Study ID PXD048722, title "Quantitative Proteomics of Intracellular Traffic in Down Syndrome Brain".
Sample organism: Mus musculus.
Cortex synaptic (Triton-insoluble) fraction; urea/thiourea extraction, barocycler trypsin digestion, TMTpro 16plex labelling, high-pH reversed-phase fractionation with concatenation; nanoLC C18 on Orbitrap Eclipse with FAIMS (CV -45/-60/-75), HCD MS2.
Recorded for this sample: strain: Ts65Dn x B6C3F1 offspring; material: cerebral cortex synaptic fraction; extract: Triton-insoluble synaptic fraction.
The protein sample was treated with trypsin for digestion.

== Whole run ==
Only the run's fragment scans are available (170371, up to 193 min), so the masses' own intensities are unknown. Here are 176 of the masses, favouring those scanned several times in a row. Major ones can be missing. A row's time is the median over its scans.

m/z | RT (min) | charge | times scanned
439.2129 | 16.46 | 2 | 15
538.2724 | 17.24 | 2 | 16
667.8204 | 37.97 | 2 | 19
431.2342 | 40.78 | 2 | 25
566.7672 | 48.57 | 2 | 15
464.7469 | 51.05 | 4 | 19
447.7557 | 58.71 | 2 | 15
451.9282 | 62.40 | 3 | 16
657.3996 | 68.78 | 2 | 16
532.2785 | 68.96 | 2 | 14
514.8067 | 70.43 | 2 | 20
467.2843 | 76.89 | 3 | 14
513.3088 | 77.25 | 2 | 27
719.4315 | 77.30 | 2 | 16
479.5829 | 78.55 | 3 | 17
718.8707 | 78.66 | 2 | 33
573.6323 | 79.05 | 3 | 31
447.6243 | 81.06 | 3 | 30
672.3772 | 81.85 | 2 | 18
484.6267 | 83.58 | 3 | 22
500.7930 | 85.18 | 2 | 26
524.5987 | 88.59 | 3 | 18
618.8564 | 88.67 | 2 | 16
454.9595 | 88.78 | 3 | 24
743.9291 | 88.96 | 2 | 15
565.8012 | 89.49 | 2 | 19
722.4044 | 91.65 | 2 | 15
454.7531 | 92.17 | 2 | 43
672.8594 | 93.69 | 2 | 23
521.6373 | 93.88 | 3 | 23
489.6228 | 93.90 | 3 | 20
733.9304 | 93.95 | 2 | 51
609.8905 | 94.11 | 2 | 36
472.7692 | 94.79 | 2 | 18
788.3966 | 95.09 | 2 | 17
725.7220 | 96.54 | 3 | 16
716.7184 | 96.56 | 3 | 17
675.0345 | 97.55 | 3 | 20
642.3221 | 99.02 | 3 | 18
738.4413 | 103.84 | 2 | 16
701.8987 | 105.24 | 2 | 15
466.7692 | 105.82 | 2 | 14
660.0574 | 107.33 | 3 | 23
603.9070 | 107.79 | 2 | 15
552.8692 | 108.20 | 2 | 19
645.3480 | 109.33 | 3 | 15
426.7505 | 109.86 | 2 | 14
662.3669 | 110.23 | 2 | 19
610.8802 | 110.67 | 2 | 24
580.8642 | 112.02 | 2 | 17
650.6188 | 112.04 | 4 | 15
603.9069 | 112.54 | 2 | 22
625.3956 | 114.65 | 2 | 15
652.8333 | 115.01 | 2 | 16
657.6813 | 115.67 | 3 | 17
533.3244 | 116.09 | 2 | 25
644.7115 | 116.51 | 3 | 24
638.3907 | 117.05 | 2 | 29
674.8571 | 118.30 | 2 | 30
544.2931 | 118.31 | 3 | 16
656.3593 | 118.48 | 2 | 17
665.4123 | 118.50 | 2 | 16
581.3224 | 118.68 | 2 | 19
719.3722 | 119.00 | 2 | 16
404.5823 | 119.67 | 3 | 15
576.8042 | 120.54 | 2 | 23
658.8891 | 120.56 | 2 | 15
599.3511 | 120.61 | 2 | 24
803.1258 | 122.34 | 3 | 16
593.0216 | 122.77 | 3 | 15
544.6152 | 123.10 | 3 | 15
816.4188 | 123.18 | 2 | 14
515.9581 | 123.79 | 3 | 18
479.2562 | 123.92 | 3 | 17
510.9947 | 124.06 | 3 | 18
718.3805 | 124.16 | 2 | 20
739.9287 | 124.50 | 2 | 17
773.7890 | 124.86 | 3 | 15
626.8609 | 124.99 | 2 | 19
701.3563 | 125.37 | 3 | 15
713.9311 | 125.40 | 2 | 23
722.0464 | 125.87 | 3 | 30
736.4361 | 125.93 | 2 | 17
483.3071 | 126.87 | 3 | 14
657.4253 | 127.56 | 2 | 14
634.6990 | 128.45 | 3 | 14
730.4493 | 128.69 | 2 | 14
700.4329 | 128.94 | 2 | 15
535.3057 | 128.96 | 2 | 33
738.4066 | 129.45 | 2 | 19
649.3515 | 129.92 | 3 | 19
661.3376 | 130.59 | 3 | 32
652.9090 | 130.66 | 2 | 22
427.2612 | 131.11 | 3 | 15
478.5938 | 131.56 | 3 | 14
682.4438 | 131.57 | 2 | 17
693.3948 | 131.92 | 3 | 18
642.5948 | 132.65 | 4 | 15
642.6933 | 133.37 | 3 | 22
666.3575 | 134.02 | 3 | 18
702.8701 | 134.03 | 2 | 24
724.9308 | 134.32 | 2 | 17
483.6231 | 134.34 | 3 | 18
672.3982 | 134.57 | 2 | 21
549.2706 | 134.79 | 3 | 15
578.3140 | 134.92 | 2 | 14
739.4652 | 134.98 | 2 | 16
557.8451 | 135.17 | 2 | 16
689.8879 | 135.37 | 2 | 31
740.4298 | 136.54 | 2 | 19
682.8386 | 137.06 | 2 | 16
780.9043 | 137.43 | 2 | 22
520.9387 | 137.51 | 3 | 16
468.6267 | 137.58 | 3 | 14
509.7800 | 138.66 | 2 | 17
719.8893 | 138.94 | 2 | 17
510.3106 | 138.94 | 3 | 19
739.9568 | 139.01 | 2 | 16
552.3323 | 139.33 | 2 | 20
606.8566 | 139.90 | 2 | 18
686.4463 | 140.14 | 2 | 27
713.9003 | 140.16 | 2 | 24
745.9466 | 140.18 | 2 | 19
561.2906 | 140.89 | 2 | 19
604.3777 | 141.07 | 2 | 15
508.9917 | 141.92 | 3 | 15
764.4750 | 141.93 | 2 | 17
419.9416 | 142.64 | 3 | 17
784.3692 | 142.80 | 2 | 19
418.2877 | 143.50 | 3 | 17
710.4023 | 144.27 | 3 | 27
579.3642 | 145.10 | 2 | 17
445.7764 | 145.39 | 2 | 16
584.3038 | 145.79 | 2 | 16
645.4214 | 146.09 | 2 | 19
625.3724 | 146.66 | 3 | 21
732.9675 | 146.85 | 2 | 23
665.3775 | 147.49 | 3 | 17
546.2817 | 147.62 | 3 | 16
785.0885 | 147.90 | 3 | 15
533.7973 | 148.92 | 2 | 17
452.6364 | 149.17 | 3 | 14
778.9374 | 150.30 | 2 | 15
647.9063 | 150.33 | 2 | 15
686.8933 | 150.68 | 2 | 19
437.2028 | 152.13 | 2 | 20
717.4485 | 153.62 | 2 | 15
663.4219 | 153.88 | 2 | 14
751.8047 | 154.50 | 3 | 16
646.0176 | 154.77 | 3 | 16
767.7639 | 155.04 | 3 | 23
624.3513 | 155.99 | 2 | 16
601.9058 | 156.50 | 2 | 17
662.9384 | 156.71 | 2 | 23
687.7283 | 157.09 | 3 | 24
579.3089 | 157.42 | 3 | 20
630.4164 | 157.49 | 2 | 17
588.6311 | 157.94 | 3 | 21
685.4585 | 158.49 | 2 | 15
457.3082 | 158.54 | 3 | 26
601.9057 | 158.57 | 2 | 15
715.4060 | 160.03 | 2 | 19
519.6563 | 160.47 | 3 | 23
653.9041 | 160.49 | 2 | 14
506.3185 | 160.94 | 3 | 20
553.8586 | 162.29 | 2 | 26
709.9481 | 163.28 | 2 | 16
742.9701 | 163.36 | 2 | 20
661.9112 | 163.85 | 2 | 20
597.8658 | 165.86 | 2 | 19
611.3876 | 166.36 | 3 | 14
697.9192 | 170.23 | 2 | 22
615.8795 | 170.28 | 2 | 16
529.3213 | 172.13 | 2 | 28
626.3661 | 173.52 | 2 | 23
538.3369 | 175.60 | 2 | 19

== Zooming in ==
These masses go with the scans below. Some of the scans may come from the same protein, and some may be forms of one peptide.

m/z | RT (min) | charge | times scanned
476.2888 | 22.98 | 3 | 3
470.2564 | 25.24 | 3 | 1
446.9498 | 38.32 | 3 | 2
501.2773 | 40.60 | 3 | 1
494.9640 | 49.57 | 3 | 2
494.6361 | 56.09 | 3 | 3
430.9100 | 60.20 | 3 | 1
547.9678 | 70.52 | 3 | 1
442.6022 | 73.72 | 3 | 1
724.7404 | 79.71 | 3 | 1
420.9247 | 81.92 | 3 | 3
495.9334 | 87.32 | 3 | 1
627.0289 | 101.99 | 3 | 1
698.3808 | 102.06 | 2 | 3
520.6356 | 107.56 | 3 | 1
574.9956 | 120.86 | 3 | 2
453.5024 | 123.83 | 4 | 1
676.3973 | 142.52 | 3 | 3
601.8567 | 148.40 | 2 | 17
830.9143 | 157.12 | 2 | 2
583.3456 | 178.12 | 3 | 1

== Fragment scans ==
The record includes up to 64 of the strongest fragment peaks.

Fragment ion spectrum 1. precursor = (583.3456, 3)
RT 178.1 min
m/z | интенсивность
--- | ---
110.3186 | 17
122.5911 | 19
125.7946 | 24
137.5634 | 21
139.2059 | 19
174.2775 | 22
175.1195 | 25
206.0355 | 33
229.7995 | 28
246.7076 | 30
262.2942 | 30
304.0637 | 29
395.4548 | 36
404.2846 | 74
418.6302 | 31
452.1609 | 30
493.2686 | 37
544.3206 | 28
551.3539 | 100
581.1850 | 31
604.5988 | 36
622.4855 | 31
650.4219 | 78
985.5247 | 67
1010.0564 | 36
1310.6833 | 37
Peptide call: [+304.2071]-VFVLPCIQQIQR
Probability: 99%
Source protein: Flotillin-1 (Flot1, O08917)
Assigned peaks: 175.1195 y1, 404.2846 b1, 493.2686 y8 2+, 544.3206 y4, 551.3539 b2, 650.4219 b3, 985.5247 y8

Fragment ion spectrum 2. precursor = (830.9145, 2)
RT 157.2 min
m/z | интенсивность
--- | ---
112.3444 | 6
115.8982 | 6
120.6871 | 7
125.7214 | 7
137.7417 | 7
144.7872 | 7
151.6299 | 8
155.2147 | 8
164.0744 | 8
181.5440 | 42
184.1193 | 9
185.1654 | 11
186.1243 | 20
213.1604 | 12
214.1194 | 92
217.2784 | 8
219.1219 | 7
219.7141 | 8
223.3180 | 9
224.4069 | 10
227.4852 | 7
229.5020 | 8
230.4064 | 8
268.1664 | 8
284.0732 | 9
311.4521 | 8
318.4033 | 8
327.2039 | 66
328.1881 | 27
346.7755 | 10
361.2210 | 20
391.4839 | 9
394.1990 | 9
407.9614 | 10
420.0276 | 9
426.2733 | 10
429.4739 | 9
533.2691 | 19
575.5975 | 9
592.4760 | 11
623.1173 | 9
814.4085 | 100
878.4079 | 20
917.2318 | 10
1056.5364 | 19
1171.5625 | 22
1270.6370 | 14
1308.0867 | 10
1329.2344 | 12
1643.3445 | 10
Peptide call: no confident match

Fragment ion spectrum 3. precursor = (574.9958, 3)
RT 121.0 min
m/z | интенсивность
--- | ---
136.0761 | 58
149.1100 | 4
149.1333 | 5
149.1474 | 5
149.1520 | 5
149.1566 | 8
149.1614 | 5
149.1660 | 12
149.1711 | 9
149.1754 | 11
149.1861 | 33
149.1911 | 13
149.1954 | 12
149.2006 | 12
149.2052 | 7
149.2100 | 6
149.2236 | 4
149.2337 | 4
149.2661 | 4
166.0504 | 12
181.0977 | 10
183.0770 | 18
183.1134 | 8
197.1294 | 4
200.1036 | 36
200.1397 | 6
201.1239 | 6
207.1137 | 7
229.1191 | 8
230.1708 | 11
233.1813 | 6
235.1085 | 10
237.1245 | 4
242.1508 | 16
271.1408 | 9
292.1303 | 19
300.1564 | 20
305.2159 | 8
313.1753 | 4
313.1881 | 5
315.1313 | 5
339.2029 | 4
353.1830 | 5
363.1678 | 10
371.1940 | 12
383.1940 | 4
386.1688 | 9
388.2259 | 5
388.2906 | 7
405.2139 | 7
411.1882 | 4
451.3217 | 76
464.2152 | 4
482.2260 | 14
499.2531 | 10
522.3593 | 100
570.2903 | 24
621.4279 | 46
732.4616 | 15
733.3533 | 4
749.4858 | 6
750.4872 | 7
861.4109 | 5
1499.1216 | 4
Peptide call: AQADLAYQLQVAK[+304.2071]
Probability: 99%
Source protein: Flotillin-1 (Flot1, O08917)
Assigned peaks: 136.0761 Y immonium, 183.0770 b2-NH3, 200.1036 b2, 201.1239 internal-DL-CO, 207.1137 internal-AY-CO, 229.1191 internal-DL, 235.1085 internal-AY, 242.1508 internal-QL, 271.1408 b3, 292.1303 internal-YQ, 300.1564 internal-ADL, 305.2159 cleaved tag, 315.1313 internal-QAD, 363.1678 internal-AYQ, 371.1940 internal-ADLA, 386.1688 b4, 405.2139 internal-YQL, 451.3217 y1, 482.2260 b5-NH3, 499.2531 b5, 522.3593 y2, 570.2903 b6, 621.4279 y3, 732.4616 y4-NH3, 733.3533 b7, 749.4858 y4, 861.4109 b8

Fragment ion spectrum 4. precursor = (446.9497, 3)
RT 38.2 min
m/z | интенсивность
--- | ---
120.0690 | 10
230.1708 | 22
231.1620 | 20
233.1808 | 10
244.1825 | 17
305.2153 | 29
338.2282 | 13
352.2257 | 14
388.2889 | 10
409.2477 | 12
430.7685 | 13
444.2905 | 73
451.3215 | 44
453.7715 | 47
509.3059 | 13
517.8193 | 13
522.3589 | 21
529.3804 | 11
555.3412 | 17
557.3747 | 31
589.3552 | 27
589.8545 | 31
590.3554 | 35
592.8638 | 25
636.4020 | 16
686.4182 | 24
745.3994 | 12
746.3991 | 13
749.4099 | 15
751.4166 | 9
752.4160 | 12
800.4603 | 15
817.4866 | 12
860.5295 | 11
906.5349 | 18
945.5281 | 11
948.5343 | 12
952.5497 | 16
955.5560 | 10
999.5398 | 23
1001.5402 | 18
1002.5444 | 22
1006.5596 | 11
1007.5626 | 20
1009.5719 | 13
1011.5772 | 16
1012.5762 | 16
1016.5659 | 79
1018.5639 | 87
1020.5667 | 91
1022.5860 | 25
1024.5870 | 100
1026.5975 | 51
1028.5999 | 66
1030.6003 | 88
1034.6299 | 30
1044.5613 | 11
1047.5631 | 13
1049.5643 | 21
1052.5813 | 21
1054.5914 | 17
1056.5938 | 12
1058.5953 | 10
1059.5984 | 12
Peptide call: [+304.2071]-RLGDAAK[+304.2071]
Probability: 80%
Source protein: E3 ubiquitin-protein ligase RNF130 (Rnf130, Q8VEM1) (or a close relative), if the peptide is right
Assigned peaks: 231.1620 b1 2+, 305.2153 cleaved tag, 409.2477 b5 2+, 451.3215 y1, 522.3589 y2, 557.3747 b2-NH3, 800.4603 b5-NH3, 817.4866 b5

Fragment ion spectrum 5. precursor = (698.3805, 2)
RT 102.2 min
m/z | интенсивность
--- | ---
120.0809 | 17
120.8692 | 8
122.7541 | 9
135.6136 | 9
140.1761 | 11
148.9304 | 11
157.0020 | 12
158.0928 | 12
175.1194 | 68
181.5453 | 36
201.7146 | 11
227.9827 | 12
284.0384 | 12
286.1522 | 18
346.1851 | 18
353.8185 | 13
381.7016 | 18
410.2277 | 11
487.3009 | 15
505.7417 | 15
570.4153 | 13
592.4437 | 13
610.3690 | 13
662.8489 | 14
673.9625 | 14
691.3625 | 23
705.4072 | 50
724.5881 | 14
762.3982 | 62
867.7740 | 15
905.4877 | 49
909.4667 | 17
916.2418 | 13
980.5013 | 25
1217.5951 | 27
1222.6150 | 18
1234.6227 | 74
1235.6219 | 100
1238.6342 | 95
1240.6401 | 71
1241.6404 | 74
Peptide call: [+304.2071]-GEAEAFAIGAR
Probability: 99%
Source protein: Flotillin-1 (Flot1, O08917)
Assigned peaks: 120.0809 F immonium, 158.0928 y1-NH3, 175.1194 y1, 286.1522 y3-NH3, 487.3009 y5, 691.3625 b4, 705.4072 y7, 762.3982 b5, 905.4877 y9, 909.4667 b6, 980.5013 b7

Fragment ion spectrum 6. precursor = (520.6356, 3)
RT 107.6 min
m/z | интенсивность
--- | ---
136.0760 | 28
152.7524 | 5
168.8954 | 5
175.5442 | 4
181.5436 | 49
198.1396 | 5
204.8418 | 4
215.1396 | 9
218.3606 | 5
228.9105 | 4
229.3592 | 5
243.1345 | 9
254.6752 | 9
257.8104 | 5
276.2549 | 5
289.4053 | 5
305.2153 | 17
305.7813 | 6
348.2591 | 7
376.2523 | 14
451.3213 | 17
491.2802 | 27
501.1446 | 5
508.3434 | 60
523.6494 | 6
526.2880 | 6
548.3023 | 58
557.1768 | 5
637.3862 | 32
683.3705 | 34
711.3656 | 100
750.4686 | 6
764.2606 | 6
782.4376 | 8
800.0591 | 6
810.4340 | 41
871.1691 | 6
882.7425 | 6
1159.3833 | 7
Peptide call: [+304.2071]-ADGYVLEGK[+304.2071]
Probability: 99%
Source protein: Small ribosomal subunit protein eS8 (Rps8, P62242)
Assigned peaks: 136.0760 Y immonium, 215.1396 internal-LE-CO, 243.1345 internal-LE, 254.6752 y2 2+, 305.2153 cleaved tag, 348.2591 a1, 376.2523 b1, 451.3213 y1, 491.2802 b2, 508.3434 y2, 548.3023 b3, 637.3862 y3, 683.3705 a4, 711.3656 b4, 750.4686 y4, 782.4376 a5, 810.4340 b5

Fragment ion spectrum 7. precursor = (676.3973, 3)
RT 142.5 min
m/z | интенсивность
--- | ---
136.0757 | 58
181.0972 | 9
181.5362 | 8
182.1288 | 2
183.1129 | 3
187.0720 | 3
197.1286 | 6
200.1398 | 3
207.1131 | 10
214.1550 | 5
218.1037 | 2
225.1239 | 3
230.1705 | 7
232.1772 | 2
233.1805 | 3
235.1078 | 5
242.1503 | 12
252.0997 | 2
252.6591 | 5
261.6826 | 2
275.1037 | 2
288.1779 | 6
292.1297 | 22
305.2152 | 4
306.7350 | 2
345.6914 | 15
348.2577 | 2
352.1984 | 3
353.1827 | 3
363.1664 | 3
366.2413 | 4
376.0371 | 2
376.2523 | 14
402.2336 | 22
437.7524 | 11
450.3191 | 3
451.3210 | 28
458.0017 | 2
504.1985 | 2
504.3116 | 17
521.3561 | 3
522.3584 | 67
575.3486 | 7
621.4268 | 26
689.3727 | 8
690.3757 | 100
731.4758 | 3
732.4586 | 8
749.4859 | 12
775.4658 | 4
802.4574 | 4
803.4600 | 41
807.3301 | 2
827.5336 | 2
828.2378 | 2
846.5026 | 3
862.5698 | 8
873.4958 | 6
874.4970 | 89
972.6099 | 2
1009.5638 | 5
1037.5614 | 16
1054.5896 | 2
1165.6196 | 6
Compared with scan 3, this peptide measures about 304.20 Da heavier. The peaks in common include that scan's y1, y2, y3 and y4. Shifted by that mass: that scan's b2 to 504.3116, b3 to 575.3486, b4 to 690.3757, b5 to 803.4600, b6 to 874.4970.
Peptide call: [+304.2071]-AQADLAYQLQVAK[+304.2071]
Probability: 99%
Source protein: Flotillin-1 (Flot1, O08917)
Assigned peaks: 136.0757 Y immonium, 187.0720 internal-AD, 207.1131 internal-AY-CO, 214.1550 internal-QL-CO, 235.1078 internal-AY, 242.1503 internal-QL, 261.6826 y2 2+, 292.1297 internal-YQ, 305.2152 cleaved tag, 348.2577 a1, 363.1664 internal-AYQ, 376.2523 b1, 451.3210 y1, 504.3116 b2, 522.3584 y2, 575.3486 b3, 621.4268 y3, 690.3757 b4, 731.4758 y4-H2O, 732.4586 y4-NH3, 749.4859 y4, 775.4658 a5, 803.4600 b5, 846.5026 a6, 862.5698 y5, 874.4970 b6, 1009.5638 a7, 1037.5614 b7, 1165.6196 b8

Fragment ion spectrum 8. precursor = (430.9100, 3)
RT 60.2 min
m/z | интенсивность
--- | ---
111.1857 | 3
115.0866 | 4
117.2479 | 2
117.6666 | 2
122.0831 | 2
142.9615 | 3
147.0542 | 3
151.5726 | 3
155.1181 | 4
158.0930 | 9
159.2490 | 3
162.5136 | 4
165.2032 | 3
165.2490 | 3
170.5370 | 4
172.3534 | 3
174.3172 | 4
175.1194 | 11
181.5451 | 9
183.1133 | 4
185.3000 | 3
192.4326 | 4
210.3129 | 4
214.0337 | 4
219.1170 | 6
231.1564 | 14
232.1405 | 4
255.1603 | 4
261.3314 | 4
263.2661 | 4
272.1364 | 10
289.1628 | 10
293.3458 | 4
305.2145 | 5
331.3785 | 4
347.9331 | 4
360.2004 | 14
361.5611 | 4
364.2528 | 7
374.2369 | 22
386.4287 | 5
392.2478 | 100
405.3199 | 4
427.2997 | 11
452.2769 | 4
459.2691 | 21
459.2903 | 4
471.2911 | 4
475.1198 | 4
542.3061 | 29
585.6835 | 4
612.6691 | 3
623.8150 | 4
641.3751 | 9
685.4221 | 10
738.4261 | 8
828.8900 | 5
Peptide call: [+304.2071]-SPPVM[+15.9949]VAGGR
Probability: 99%
Source protein: Flotillin-1 (Flot1, O08917)
Assigned peaks: 158.0930 y1-NH3, 175.1194 y1, 232.1405 y2, 272.1364 y3-NH3, 289.1628 y3, 305.2145 cleaved tag, 360.2004 y4, 364.2528 a1, 392.2478 b1, 459.2691 y5, 471.2911 b2-H2O, 542.3061 y6-CH4SO, 641.3751 y7-CH4SO, 685.4221 b4, 738.4261 y8-CH4SO

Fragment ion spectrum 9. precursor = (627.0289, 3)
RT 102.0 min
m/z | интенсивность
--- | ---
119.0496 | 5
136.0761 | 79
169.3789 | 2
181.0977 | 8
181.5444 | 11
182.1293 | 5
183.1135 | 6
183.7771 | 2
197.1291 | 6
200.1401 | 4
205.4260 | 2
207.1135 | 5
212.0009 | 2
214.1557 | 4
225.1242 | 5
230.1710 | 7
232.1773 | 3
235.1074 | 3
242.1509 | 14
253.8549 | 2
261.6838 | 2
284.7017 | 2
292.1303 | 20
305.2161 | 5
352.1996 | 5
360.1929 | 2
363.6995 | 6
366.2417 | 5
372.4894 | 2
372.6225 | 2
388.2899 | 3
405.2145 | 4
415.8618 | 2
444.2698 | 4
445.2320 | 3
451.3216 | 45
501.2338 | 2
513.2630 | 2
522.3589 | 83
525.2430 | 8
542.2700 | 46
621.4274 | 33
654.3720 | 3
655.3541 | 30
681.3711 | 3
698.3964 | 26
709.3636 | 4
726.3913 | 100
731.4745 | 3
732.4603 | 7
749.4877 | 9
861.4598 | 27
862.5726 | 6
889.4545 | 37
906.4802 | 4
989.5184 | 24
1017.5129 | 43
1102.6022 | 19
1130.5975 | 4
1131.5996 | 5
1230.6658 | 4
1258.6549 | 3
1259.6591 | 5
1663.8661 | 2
Relative to scan 7, the neutral mass is about 148.11 Da lighter. The peaks in common include that scan's y1, y2, y2 2+, y3, y4 and y5. Shifted by that mass: that scan's b4 to 542.2700 (b5 here), b5 to 655.3541 (b6 here), b6 to 726.3913 (b7 here), b7 to 889.4545 (b8 here), b8 to 1017.5129 (b9 here).
Peptide call: RAQADLAYQLQVAK[+304.2071]
Probability: 99%
Source protein: Flotillin-1 (Flot1, O08917)
Assigned peaks: 136.0761 Y immonium, 207.1135 internal-AY-CO, 214.1557 internal-QL-CO, 235.1074 internal-AY, 242.1509 internal-QL, 261.6838 y2 2+, 292.1303 internal-YQ, 305.2161 cleaved tag, 363.6995 b7 2+, 405.2145 internal-YQL, 445.2320 b8 2+, 451.3216 y1, 522.3589 y2, 525.2430 b5-NH3, 542.2700 b5, 621.4274 y3, 655.3541 b6, 698.3964 a7, 709.3636 b7-NH3, 726.3913 b7, 731.4745 y4-H2O, 732.4603 y4-NH3, 749.4877 y4, 861.4598 a8, 862.5726 y5, 889.4545 b8, 989.5184 a9, 1017.5129 b9, 1102.6022 a10, 1130.5975 b10, 1131.5996 b10 isotope, 1230.6658 a11, 1258.6549 b11

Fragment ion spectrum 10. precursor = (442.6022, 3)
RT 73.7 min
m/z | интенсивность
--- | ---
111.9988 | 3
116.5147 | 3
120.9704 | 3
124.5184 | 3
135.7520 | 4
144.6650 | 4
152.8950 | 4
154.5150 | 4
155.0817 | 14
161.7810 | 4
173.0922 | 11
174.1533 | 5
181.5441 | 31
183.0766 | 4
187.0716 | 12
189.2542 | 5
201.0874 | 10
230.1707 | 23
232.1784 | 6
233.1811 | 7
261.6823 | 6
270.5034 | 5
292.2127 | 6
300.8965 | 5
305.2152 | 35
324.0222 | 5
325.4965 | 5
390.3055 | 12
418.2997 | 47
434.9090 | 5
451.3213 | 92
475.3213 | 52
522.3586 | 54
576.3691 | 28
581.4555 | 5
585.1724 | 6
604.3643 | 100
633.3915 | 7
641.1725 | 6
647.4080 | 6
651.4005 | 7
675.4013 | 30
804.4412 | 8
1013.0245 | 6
Peptide call: [+304.2071]-IGEAEAK[+304.2071]
Probability: 99%
Source protein: Flotillin-1 (Flot1, O08917)
Assigned peaks: 173.0922 internal-EA-CO, 183.0766 internal-EA-H2O, 187.0716 internal-GE, 201.0874 internal-EA, 261.6823 y2 2+, 305.2152 cleaved tag, 390.3055 a1, 418.2997 b1, 451.3213 y1, 475.3213 b2, 522.3586 y2, 576.3691 a3, 604.3643 b3, 633.3915 y3-H2O, 647.4080 a4, 651.4005 y3, 675.4013 b4, 804.4412 b5

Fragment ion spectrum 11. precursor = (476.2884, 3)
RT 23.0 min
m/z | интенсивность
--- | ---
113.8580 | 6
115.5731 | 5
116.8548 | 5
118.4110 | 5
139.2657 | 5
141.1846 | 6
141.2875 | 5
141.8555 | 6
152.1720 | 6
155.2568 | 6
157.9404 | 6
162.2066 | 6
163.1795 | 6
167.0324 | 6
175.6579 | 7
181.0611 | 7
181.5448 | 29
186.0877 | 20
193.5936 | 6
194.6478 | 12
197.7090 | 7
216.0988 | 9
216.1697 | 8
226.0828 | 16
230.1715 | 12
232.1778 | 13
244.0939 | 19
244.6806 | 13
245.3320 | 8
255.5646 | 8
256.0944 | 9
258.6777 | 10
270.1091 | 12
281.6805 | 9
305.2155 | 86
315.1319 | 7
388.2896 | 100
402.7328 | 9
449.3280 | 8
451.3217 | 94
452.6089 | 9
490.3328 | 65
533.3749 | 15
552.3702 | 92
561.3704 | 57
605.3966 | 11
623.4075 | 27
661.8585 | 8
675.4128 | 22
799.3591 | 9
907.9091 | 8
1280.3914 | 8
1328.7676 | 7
Peptide call: K[+304.2071]GANEATK[+304.2071]
Probability: 90%
Source protein: NHP2-like protein 1 (Snu13, Q9D0T1)
Assigned peaks: 186.0877 internal-AN, 216.0988 internal-NE-CO, 226.0828 internal-NE-H2O, 244.0939 internal-NE, 305.2155 cleaved tag, 315.1319 internal-ANE, 402.7328 b5 2+, 451.3217 y1, 490.3328 b2, 533.3749 a3, 552.3702 y2, 561.3704 b3, 605.3966 y3-H2O, 623.4075 y3, 675.4128 b4

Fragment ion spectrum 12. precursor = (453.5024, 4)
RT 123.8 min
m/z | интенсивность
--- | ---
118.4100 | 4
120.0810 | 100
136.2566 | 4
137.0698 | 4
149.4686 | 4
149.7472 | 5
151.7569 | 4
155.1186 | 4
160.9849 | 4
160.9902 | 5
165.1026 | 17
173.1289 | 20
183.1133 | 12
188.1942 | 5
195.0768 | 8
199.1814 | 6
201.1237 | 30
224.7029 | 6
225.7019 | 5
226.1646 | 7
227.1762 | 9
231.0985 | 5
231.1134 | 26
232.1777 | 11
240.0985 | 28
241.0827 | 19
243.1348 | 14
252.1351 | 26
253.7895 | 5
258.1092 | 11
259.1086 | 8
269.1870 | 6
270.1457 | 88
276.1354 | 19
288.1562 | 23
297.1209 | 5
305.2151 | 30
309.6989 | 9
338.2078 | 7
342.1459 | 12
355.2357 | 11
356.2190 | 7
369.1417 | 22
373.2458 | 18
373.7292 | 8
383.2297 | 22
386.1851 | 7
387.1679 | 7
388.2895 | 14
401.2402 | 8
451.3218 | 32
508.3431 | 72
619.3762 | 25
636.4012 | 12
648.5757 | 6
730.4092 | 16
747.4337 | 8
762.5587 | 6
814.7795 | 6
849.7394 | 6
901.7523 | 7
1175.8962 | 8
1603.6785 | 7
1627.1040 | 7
Peptide call: ISSLLEEQFQQGK[+304.2071]
Probability: 99%
Source protein: Small ribosomal subunit protein eS8 (Rps8, P62242)
Assigned peaks: 120.0810 F immonium, 173.1289 a2, 183.1133 b2-H2O, 199.1814 internal-LL-CO, 201.1237 b2, 226.1646 y1 2+, 227.1762 internal-LL, 240.0985 internal-EQ-H2O, 243.1348 internal-LE, 258.1092 internal-EQ, 270.1457 b3-H2O, 276.1354 internal-QF, 288.1562 b3, 305.2151 cleaved tag, 338.2078 internal-LLE-H2O, 356.2190 internal-LLE, 373.2458 a4, 383.2297 b4-H2O, 401.2402 b4, 451.3218 y1, 508.3431 y2, 619.3762 y3-NH3, 636.4012 y3, 747.4337 y4-NH3

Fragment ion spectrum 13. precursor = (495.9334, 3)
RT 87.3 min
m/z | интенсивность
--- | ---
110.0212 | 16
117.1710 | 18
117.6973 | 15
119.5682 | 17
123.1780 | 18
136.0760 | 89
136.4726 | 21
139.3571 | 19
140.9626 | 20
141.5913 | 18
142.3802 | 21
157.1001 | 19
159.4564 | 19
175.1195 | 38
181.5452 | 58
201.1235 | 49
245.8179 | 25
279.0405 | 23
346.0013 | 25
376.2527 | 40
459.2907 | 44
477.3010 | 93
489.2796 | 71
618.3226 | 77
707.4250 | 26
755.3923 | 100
Peptide call: [+304.2071]-ATYDIEVNTR
Probability: 99%
Source protein: Flotillin-1 (Flot1, O08917)
Assigned peaks: 136.0760 Y immonium, 175.1195 y1, 376.2527 b1, 459.2907 b2-H2O, 477.3010 b2, 489.2796 y4, 618.3226 y5, 755.3923 b4

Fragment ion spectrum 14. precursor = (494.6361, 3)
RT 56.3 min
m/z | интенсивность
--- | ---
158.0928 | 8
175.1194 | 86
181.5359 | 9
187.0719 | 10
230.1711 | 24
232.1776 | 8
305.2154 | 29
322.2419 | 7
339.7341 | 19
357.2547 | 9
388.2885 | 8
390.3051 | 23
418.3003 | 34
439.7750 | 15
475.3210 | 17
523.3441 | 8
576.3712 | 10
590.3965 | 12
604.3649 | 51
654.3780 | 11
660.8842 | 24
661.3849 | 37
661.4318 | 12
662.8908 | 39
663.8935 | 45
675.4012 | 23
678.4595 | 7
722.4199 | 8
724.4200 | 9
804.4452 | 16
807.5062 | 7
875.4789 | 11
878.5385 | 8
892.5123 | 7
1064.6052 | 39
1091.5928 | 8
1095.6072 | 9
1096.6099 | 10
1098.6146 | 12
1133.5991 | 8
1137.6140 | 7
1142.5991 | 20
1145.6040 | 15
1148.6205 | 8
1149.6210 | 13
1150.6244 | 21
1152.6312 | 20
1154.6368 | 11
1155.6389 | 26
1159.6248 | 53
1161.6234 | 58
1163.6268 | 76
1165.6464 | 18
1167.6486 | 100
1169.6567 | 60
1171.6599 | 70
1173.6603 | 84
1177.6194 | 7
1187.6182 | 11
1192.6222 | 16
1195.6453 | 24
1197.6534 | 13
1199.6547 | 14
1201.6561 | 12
Relative to scan 10, the neutral mass is about 156.10 Da heavier. The peaks in common include scan 10's b1, b2, b3, b4 and b5. Shifted by that mass, divided by the ion's charge: that scan's y2 to 678.4595 (y3 here), y2 2+ to 339.7341 (y3 2+ here), y3 to 807.5062 (y4 here).
Peptide call: [+304.2071]-IGEAEAK[+304.2071]R
Probability: 99%
Source protein: Flotillin-1 (Flot1, O08917)
Assigned peaks: 158.0928 y1-NH3, 175.1194 y1, 305.2154 cleaved tag, 339.7341 y3 2+, 390.3051 a1, 418.3003 b1, 439.7750 y5 2+, 475.3210 b2, 576.3712 a3, 590.3965 y2-NH3, 604.3649 b3, 661.4318 y3-NH3, 675.4012 b4, 678.4595 y3, 804.4452 b5, 807.5062 y4, 875.4789 b6, 878.5385 y5, 1064.6052 y7

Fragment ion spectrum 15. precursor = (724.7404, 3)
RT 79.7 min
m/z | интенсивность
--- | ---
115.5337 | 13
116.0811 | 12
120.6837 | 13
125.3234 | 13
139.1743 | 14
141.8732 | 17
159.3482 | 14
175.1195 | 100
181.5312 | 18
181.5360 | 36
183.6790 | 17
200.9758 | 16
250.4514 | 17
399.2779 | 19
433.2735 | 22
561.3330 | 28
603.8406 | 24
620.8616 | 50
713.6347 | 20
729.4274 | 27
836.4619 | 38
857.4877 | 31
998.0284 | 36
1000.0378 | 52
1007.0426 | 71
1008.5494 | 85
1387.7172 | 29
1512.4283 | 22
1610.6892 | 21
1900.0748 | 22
Peptide call: [+304.2071]-QQIEEQRVQVQVVER
Probability: 90%
Source protein: Flotillin-1 (Flot1, O08917)
Assigned peaks: 175.1195 y1, 433.2735 b1, 561.3330 b2, 620.8616 y10 2+, 729.4274 y6, 857.4877 y7

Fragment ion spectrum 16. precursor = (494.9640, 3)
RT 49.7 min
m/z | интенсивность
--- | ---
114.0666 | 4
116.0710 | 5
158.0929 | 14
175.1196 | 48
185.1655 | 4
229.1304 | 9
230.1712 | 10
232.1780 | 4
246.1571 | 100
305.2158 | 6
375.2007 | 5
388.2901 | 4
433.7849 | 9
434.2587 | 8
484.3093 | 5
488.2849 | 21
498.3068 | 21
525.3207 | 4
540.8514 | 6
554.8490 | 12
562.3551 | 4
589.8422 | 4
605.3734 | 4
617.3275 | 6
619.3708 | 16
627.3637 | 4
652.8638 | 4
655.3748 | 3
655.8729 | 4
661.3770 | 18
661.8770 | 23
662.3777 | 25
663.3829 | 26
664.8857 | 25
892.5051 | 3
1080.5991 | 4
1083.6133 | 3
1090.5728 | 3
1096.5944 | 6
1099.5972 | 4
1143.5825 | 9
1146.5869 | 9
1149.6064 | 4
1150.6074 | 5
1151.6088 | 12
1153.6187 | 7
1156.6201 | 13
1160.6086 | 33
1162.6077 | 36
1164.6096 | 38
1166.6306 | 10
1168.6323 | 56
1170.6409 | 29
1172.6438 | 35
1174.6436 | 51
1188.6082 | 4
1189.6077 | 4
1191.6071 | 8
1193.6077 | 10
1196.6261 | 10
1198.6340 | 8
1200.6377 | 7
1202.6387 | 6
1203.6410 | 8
Peptide call: [+304.2071]-EK[+304.2071]ELEAR
Probability: 99%
Source protein: Flotillin-1 (Flot1, O08917)
Assigned peaks: 158.0929 y1-NH3, 175.1196 y1, 229.1304 y2-NH3, 246.1571 y2, 305.2158 cleaved tag, 375.2007 y3, 433.7849 b2 2+, 434.2587 b1, 488.2849 y4, 498.3068 b3 2+, 525.3207 y6 2+, 554.8490 b4 2+, 617.3275 y5, 619.3708 b5 2+

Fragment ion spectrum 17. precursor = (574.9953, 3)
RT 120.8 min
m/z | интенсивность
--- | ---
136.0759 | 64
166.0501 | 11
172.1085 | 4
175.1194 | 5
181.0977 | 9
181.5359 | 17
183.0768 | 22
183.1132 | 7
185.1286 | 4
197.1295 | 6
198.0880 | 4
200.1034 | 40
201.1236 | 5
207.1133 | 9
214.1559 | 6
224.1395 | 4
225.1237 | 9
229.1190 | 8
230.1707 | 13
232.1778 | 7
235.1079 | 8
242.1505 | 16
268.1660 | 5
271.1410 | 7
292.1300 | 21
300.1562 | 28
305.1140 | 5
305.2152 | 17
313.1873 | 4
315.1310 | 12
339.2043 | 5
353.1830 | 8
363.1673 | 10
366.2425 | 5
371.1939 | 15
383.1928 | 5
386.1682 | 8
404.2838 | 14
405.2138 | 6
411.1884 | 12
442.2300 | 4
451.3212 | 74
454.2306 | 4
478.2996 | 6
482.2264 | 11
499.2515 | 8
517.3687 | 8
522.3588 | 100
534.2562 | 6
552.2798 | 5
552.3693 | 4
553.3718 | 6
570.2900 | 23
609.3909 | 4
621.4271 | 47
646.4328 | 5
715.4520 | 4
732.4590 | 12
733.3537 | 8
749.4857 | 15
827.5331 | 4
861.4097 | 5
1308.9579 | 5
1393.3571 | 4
Same precursor as scan 3 and at about the same time. The peaks in common include that scan's b5, b6, b7, b8, y1, y2, y3 and y4.
Peptide call: AQADLAYQLQVAK[+304.2071]
Probability: 99%
Source protein: Flotillin-1 (Flot1, O08917)
Assigned peaks: 136.0759 Y immonium, 172.1085 a2, 183.0768 b2-NH3, 185.1286 internal-LA, 200.1034 b2, 201.1236 internal-DL-CO, 207.1133 internal-AY-CO, 214.1559 internal-QL-CO, 229.1190 internal-DL, 235.1079 internal-AY, 242.1505 internal-QL, 271.1410 b3, 292.1300 internal-YQ, 300.1562 internal-ADL, 305.2152 cleaved tag, 315.1310 internal-QAD, 363.1673 internal-AYQ, 371.1939 internal-ADLA, 386.1682 b4, 405.2138 internal-YQL, 451.3212 y1, 482.2264 b5-NH3, 499.2515 b5, 522.3588 y2, 552.2798 b6-H2O, 570.2900 b6, 621.4271 y3, 732.4590 y4-NH3, 733.3537 b7, 749.4857 y4, 861.4097 b8

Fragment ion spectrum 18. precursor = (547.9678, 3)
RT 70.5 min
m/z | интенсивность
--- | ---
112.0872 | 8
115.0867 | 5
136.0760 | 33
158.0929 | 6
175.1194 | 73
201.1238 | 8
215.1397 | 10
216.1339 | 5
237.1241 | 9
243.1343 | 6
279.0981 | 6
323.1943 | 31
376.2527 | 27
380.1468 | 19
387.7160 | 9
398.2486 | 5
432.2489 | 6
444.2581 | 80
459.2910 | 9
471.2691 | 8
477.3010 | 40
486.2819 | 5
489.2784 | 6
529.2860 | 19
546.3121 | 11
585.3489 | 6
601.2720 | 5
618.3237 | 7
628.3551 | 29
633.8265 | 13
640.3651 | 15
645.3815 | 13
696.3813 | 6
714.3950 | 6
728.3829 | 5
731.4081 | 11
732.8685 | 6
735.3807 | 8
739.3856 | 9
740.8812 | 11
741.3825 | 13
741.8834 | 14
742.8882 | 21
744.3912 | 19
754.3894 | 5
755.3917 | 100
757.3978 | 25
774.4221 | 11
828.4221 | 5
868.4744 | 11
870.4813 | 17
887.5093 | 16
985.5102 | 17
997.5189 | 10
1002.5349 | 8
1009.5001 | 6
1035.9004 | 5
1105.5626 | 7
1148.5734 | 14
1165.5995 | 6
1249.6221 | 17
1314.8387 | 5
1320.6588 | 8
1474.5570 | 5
Relative to scan 13, the neutral mass is about 156.10 Da heavier. Shared peaks include scan 13's b1, b2, b4 and y1. Moved by the same mass: scan 13's y4 to 645.3815 (y5 here), y5 to 774.4221 (y6 here).
Peptide call: [+304.2071]-ATYDIEVNTRR
Probability: 99%
Source protein: Flotillin-1 (Flot1, O08917)
Assigned peaks: 112.0872 R-NH3 immonium, 136.0760 Y immonium, 158.0929 y1-NH3, 175.1194 y1, 215.1397 internal-IE-CO, 243.1343 internal-IE, 279.0981 internal-YD, 323.1943 y5 2+, 376.2527 b1, 380.1468 internal-TYD, 387.7160 y6 2+, 444.2581 y7 2+, 459.2910 b2-H2O, 471.2691 internal-VNTR, 477.3010 b2, 529.2860 y4-NH3, 546.3121 y4, 628.3551 y5-NH3, 633.8265 y10 2+, 640.3651 b3, 645.3815 y5, 755.3917 b4, 757.3978 y6-NH3, 774.4221 y6, 868.4744 b5, 870.4813 y7-NH3, 887.5093 y7, 985.5102 y8-NH3, 997.5189 b6, 1002.5349 y8, 1148.5734 y9-NH3, 1165.5995 y9, 1249.6221 y10-NH3

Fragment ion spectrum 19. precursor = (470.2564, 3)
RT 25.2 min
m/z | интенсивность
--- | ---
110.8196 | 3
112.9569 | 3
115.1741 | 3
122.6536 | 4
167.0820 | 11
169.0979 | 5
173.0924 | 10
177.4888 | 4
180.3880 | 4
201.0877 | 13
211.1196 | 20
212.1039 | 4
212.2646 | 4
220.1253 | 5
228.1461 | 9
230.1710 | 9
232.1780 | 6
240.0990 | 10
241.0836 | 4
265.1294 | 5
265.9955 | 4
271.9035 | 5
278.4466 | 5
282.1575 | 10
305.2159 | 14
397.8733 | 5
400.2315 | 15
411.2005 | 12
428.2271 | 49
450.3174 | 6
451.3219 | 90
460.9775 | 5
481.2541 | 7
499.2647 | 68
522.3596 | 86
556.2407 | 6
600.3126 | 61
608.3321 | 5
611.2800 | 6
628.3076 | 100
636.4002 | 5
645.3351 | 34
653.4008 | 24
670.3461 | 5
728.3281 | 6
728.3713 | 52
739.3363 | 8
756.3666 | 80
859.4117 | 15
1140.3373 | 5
Peptide call: ARAEAEQMAK[+304.2071]
Probability: 99%
Source protein: Flotillin-1 (Flot1, O08917)
Assigned peaks: 173.0924 internal-AE-CO, 201.0877 internal-AE, 211.1196 b2-NH3, 228.1461 b2, 282.1575 b3-NH3, 305.2159 cleaved tag, 400.2315 a4, 411.2005 b4-NH3, 428.2271 b4, 451.3219 y1, 481.2541 b5-H2O, 499.2647 b5, 522.3596 y2, 600.3126 a6, 611.2800 b6-NH3, 628.3076 b6, 653.4008 y3, 728.3713 a7, 739.3363 b7-NH3, 756.3666 b7

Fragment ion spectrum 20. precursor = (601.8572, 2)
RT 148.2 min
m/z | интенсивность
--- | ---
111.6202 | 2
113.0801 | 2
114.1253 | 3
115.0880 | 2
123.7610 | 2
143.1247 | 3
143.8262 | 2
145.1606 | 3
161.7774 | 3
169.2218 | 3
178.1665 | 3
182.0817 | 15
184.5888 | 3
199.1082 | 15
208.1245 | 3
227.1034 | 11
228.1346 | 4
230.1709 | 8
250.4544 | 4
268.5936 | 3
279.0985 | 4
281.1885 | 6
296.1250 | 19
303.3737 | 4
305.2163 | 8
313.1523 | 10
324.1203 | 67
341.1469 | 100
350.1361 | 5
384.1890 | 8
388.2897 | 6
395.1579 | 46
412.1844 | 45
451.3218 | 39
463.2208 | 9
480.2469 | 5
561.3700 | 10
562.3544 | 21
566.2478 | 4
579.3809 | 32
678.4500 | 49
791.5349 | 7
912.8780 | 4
Peptide call: no peptide assigned

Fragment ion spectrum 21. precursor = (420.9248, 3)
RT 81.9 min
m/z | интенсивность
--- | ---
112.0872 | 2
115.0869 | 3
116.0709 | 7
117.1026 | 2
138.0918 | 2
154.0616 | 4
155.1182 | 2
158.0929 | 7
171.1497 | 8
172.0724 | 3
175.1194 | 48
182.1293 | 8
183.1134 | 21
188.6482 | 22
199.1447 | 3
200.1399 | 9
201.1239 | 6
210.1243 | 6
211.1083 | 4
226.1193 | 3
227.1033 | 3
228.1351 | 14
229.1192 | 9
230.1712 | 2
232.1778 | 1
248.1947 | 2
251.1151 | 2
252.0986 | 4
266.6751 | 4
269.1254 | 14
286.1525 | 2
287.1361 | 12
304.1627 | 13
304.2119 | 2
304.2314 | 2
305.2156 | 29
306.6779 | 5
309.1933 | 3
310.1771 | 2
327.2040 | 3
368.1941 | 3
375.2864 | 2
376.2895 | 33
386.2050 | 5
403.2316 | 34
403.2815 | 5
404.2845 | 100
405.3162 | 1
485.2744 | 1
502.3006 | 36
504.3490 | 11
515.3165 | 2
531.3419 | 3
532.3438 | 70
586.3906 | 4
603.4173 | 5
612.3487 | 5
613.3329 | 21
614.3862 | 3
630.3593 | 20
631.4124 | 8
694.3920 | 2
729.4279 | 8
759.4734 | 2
Peptide call: [+304.2071]-VQVQVVER
Probability: 99%
Source protein: Flotillin-1 (Flot1, O08917)
Assigned peaks: 112.0872 R-NH3 immonium, 158.0929 y1-NH3, 171.1497 internal-VV-CO, 175.1194 y1, 199.1447 internal-VV, 200.1399 internal-QV-CO, 201.1239 internal-VE-CO, 211.1083 internal-VE-H2O, 228.1351 internal-QV, 229.1192 internal-VE, 286.1525 y2-H2O, 287.1361 y2-NH3, 304.1627 y2, 305.2156 cleaved tag, 306.6779 y5-H2O 2+, 327.2040 internal-VQV, 376.2895 a1, 386.2050 y3-NH3, 403.2316 y3, 404.2845 b1, 485.2744 y4-NH3, 502.3006 y4, 504.3490 a2, 515.3165 b2-NH3, 532.3438 b2, 603.4173 a3, 612.3487 y5-H2O, 613.3329 y5-NH3, 614.3862 b3-NH3, 630.3593 y5, 631.4124 b3, 729.4279 y6, 759.4734 b4

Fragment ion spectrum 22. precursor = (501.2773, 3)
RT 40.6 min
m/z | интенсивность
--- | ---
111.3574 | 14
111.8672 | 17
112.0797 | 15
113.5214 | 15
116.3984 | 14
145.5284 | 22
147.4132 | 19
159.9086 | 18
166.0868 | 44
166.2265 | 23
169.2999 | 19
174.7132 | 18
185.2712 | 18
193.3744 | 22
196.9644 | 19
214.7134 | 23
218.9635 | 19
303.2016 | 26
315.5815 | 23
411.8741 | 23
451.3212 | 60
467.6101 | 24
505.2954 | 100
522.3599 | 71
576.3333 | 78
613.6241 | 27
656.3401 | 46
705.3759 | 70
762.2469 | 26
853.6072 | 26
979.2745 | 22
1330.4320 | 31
Peptide call: [+304.2071]-AEAEQM[+15.9949]AK[+304.2071]
Probability: 99%
Source protein: Flotillin-1 (Flot1, O08917)
Assigned peaks: 451.3212 y1, 505.2954 b2, 522.3599 y2, 576.3333 b3, 705.3759 b4

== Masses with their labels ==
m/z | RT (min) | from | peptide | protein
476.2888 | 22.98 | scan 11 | K[+304.2071]GANEATK[+304.2071] | Snu13
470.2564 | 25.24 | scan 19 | ARAEAEQMAK[+304.2071] | Flot1
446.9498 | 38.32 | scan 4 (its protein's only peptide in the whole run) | [+304.2071]-RLGDAAK[+304.2071] (uncertain) | Rnf130 (or a close relative), if the peptide is right (rests on one peptide)
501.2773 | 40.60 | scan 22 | [+304.2071]-AEAEQM[+15.9949]AK[+304.2071] | Flot1
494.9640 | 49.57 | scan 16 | [+304.2071]-EK[+304.2071]ELEAR | Flot1
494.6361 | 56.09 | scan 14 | [+304.2071]-IGEAEAK[+304.2071]R | Flot1
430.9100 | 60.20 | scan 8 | [+304.2071]-SPPVM[+15.9949]VAGGR | Flot1
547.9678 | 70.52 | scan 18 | [+304.2071]-ATYDIEVNTRR | Flot1
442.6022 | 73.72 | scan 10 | [+304.2071]-IGEAEAK[+304.2071] | Flot1
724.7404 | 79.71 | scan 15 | [+304.2071]-QQIEEQRVQVQVVER | Flot1
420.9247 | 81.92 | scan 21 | [+304.2071]-VQVQVVER | Flot1
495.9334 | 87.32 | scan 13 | [+304.2071]-ATYDIEVNTR | Flot1
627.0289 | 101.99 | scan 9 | RAQADLAYQLQVAK[+304.2071] | Flot1
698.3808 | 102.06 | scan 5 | [+304.2071]-GEAEAFAIGAR | Flot1
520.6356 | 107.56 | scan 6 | [+304.2071]-ADGYVLEGK[+304.2071] | Rps8
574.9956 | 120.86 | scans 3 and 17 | AQADLAYQLQVAK[+304.2071] | Flot1
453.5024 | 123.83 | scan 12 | ISSLLEEQFQQGK[+304.2071] | Rps8
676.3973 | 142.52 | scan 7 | [+304.2071]-AQADLAYQLQVAK[+304.2071] | Flot1
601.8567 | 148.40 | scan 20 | not assigned | -
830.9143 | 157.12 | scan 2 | not assigned | -
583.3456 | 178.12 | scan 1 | [+304.2071]-VFVLPCIQQIQR | Flot1

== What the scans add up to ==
- Scans 1, 3, 5, 7, 8, 9, 10, 13, 14, 15, 16, 17, 18, 19, 21 and 22: 14 peptides of Flotillin-1 (Flot1, O08917). These scans cover residues 19-40, 178-185, 221-244, 247-261, 276-282 and 320-340 of its 428 residues.
- Scans 6 and 12: 2 peptides of Small ribosomal subunit protein eS8 (Rps8, P62242). These scans cover residues 158-170 and 185-193 of its 208 residues.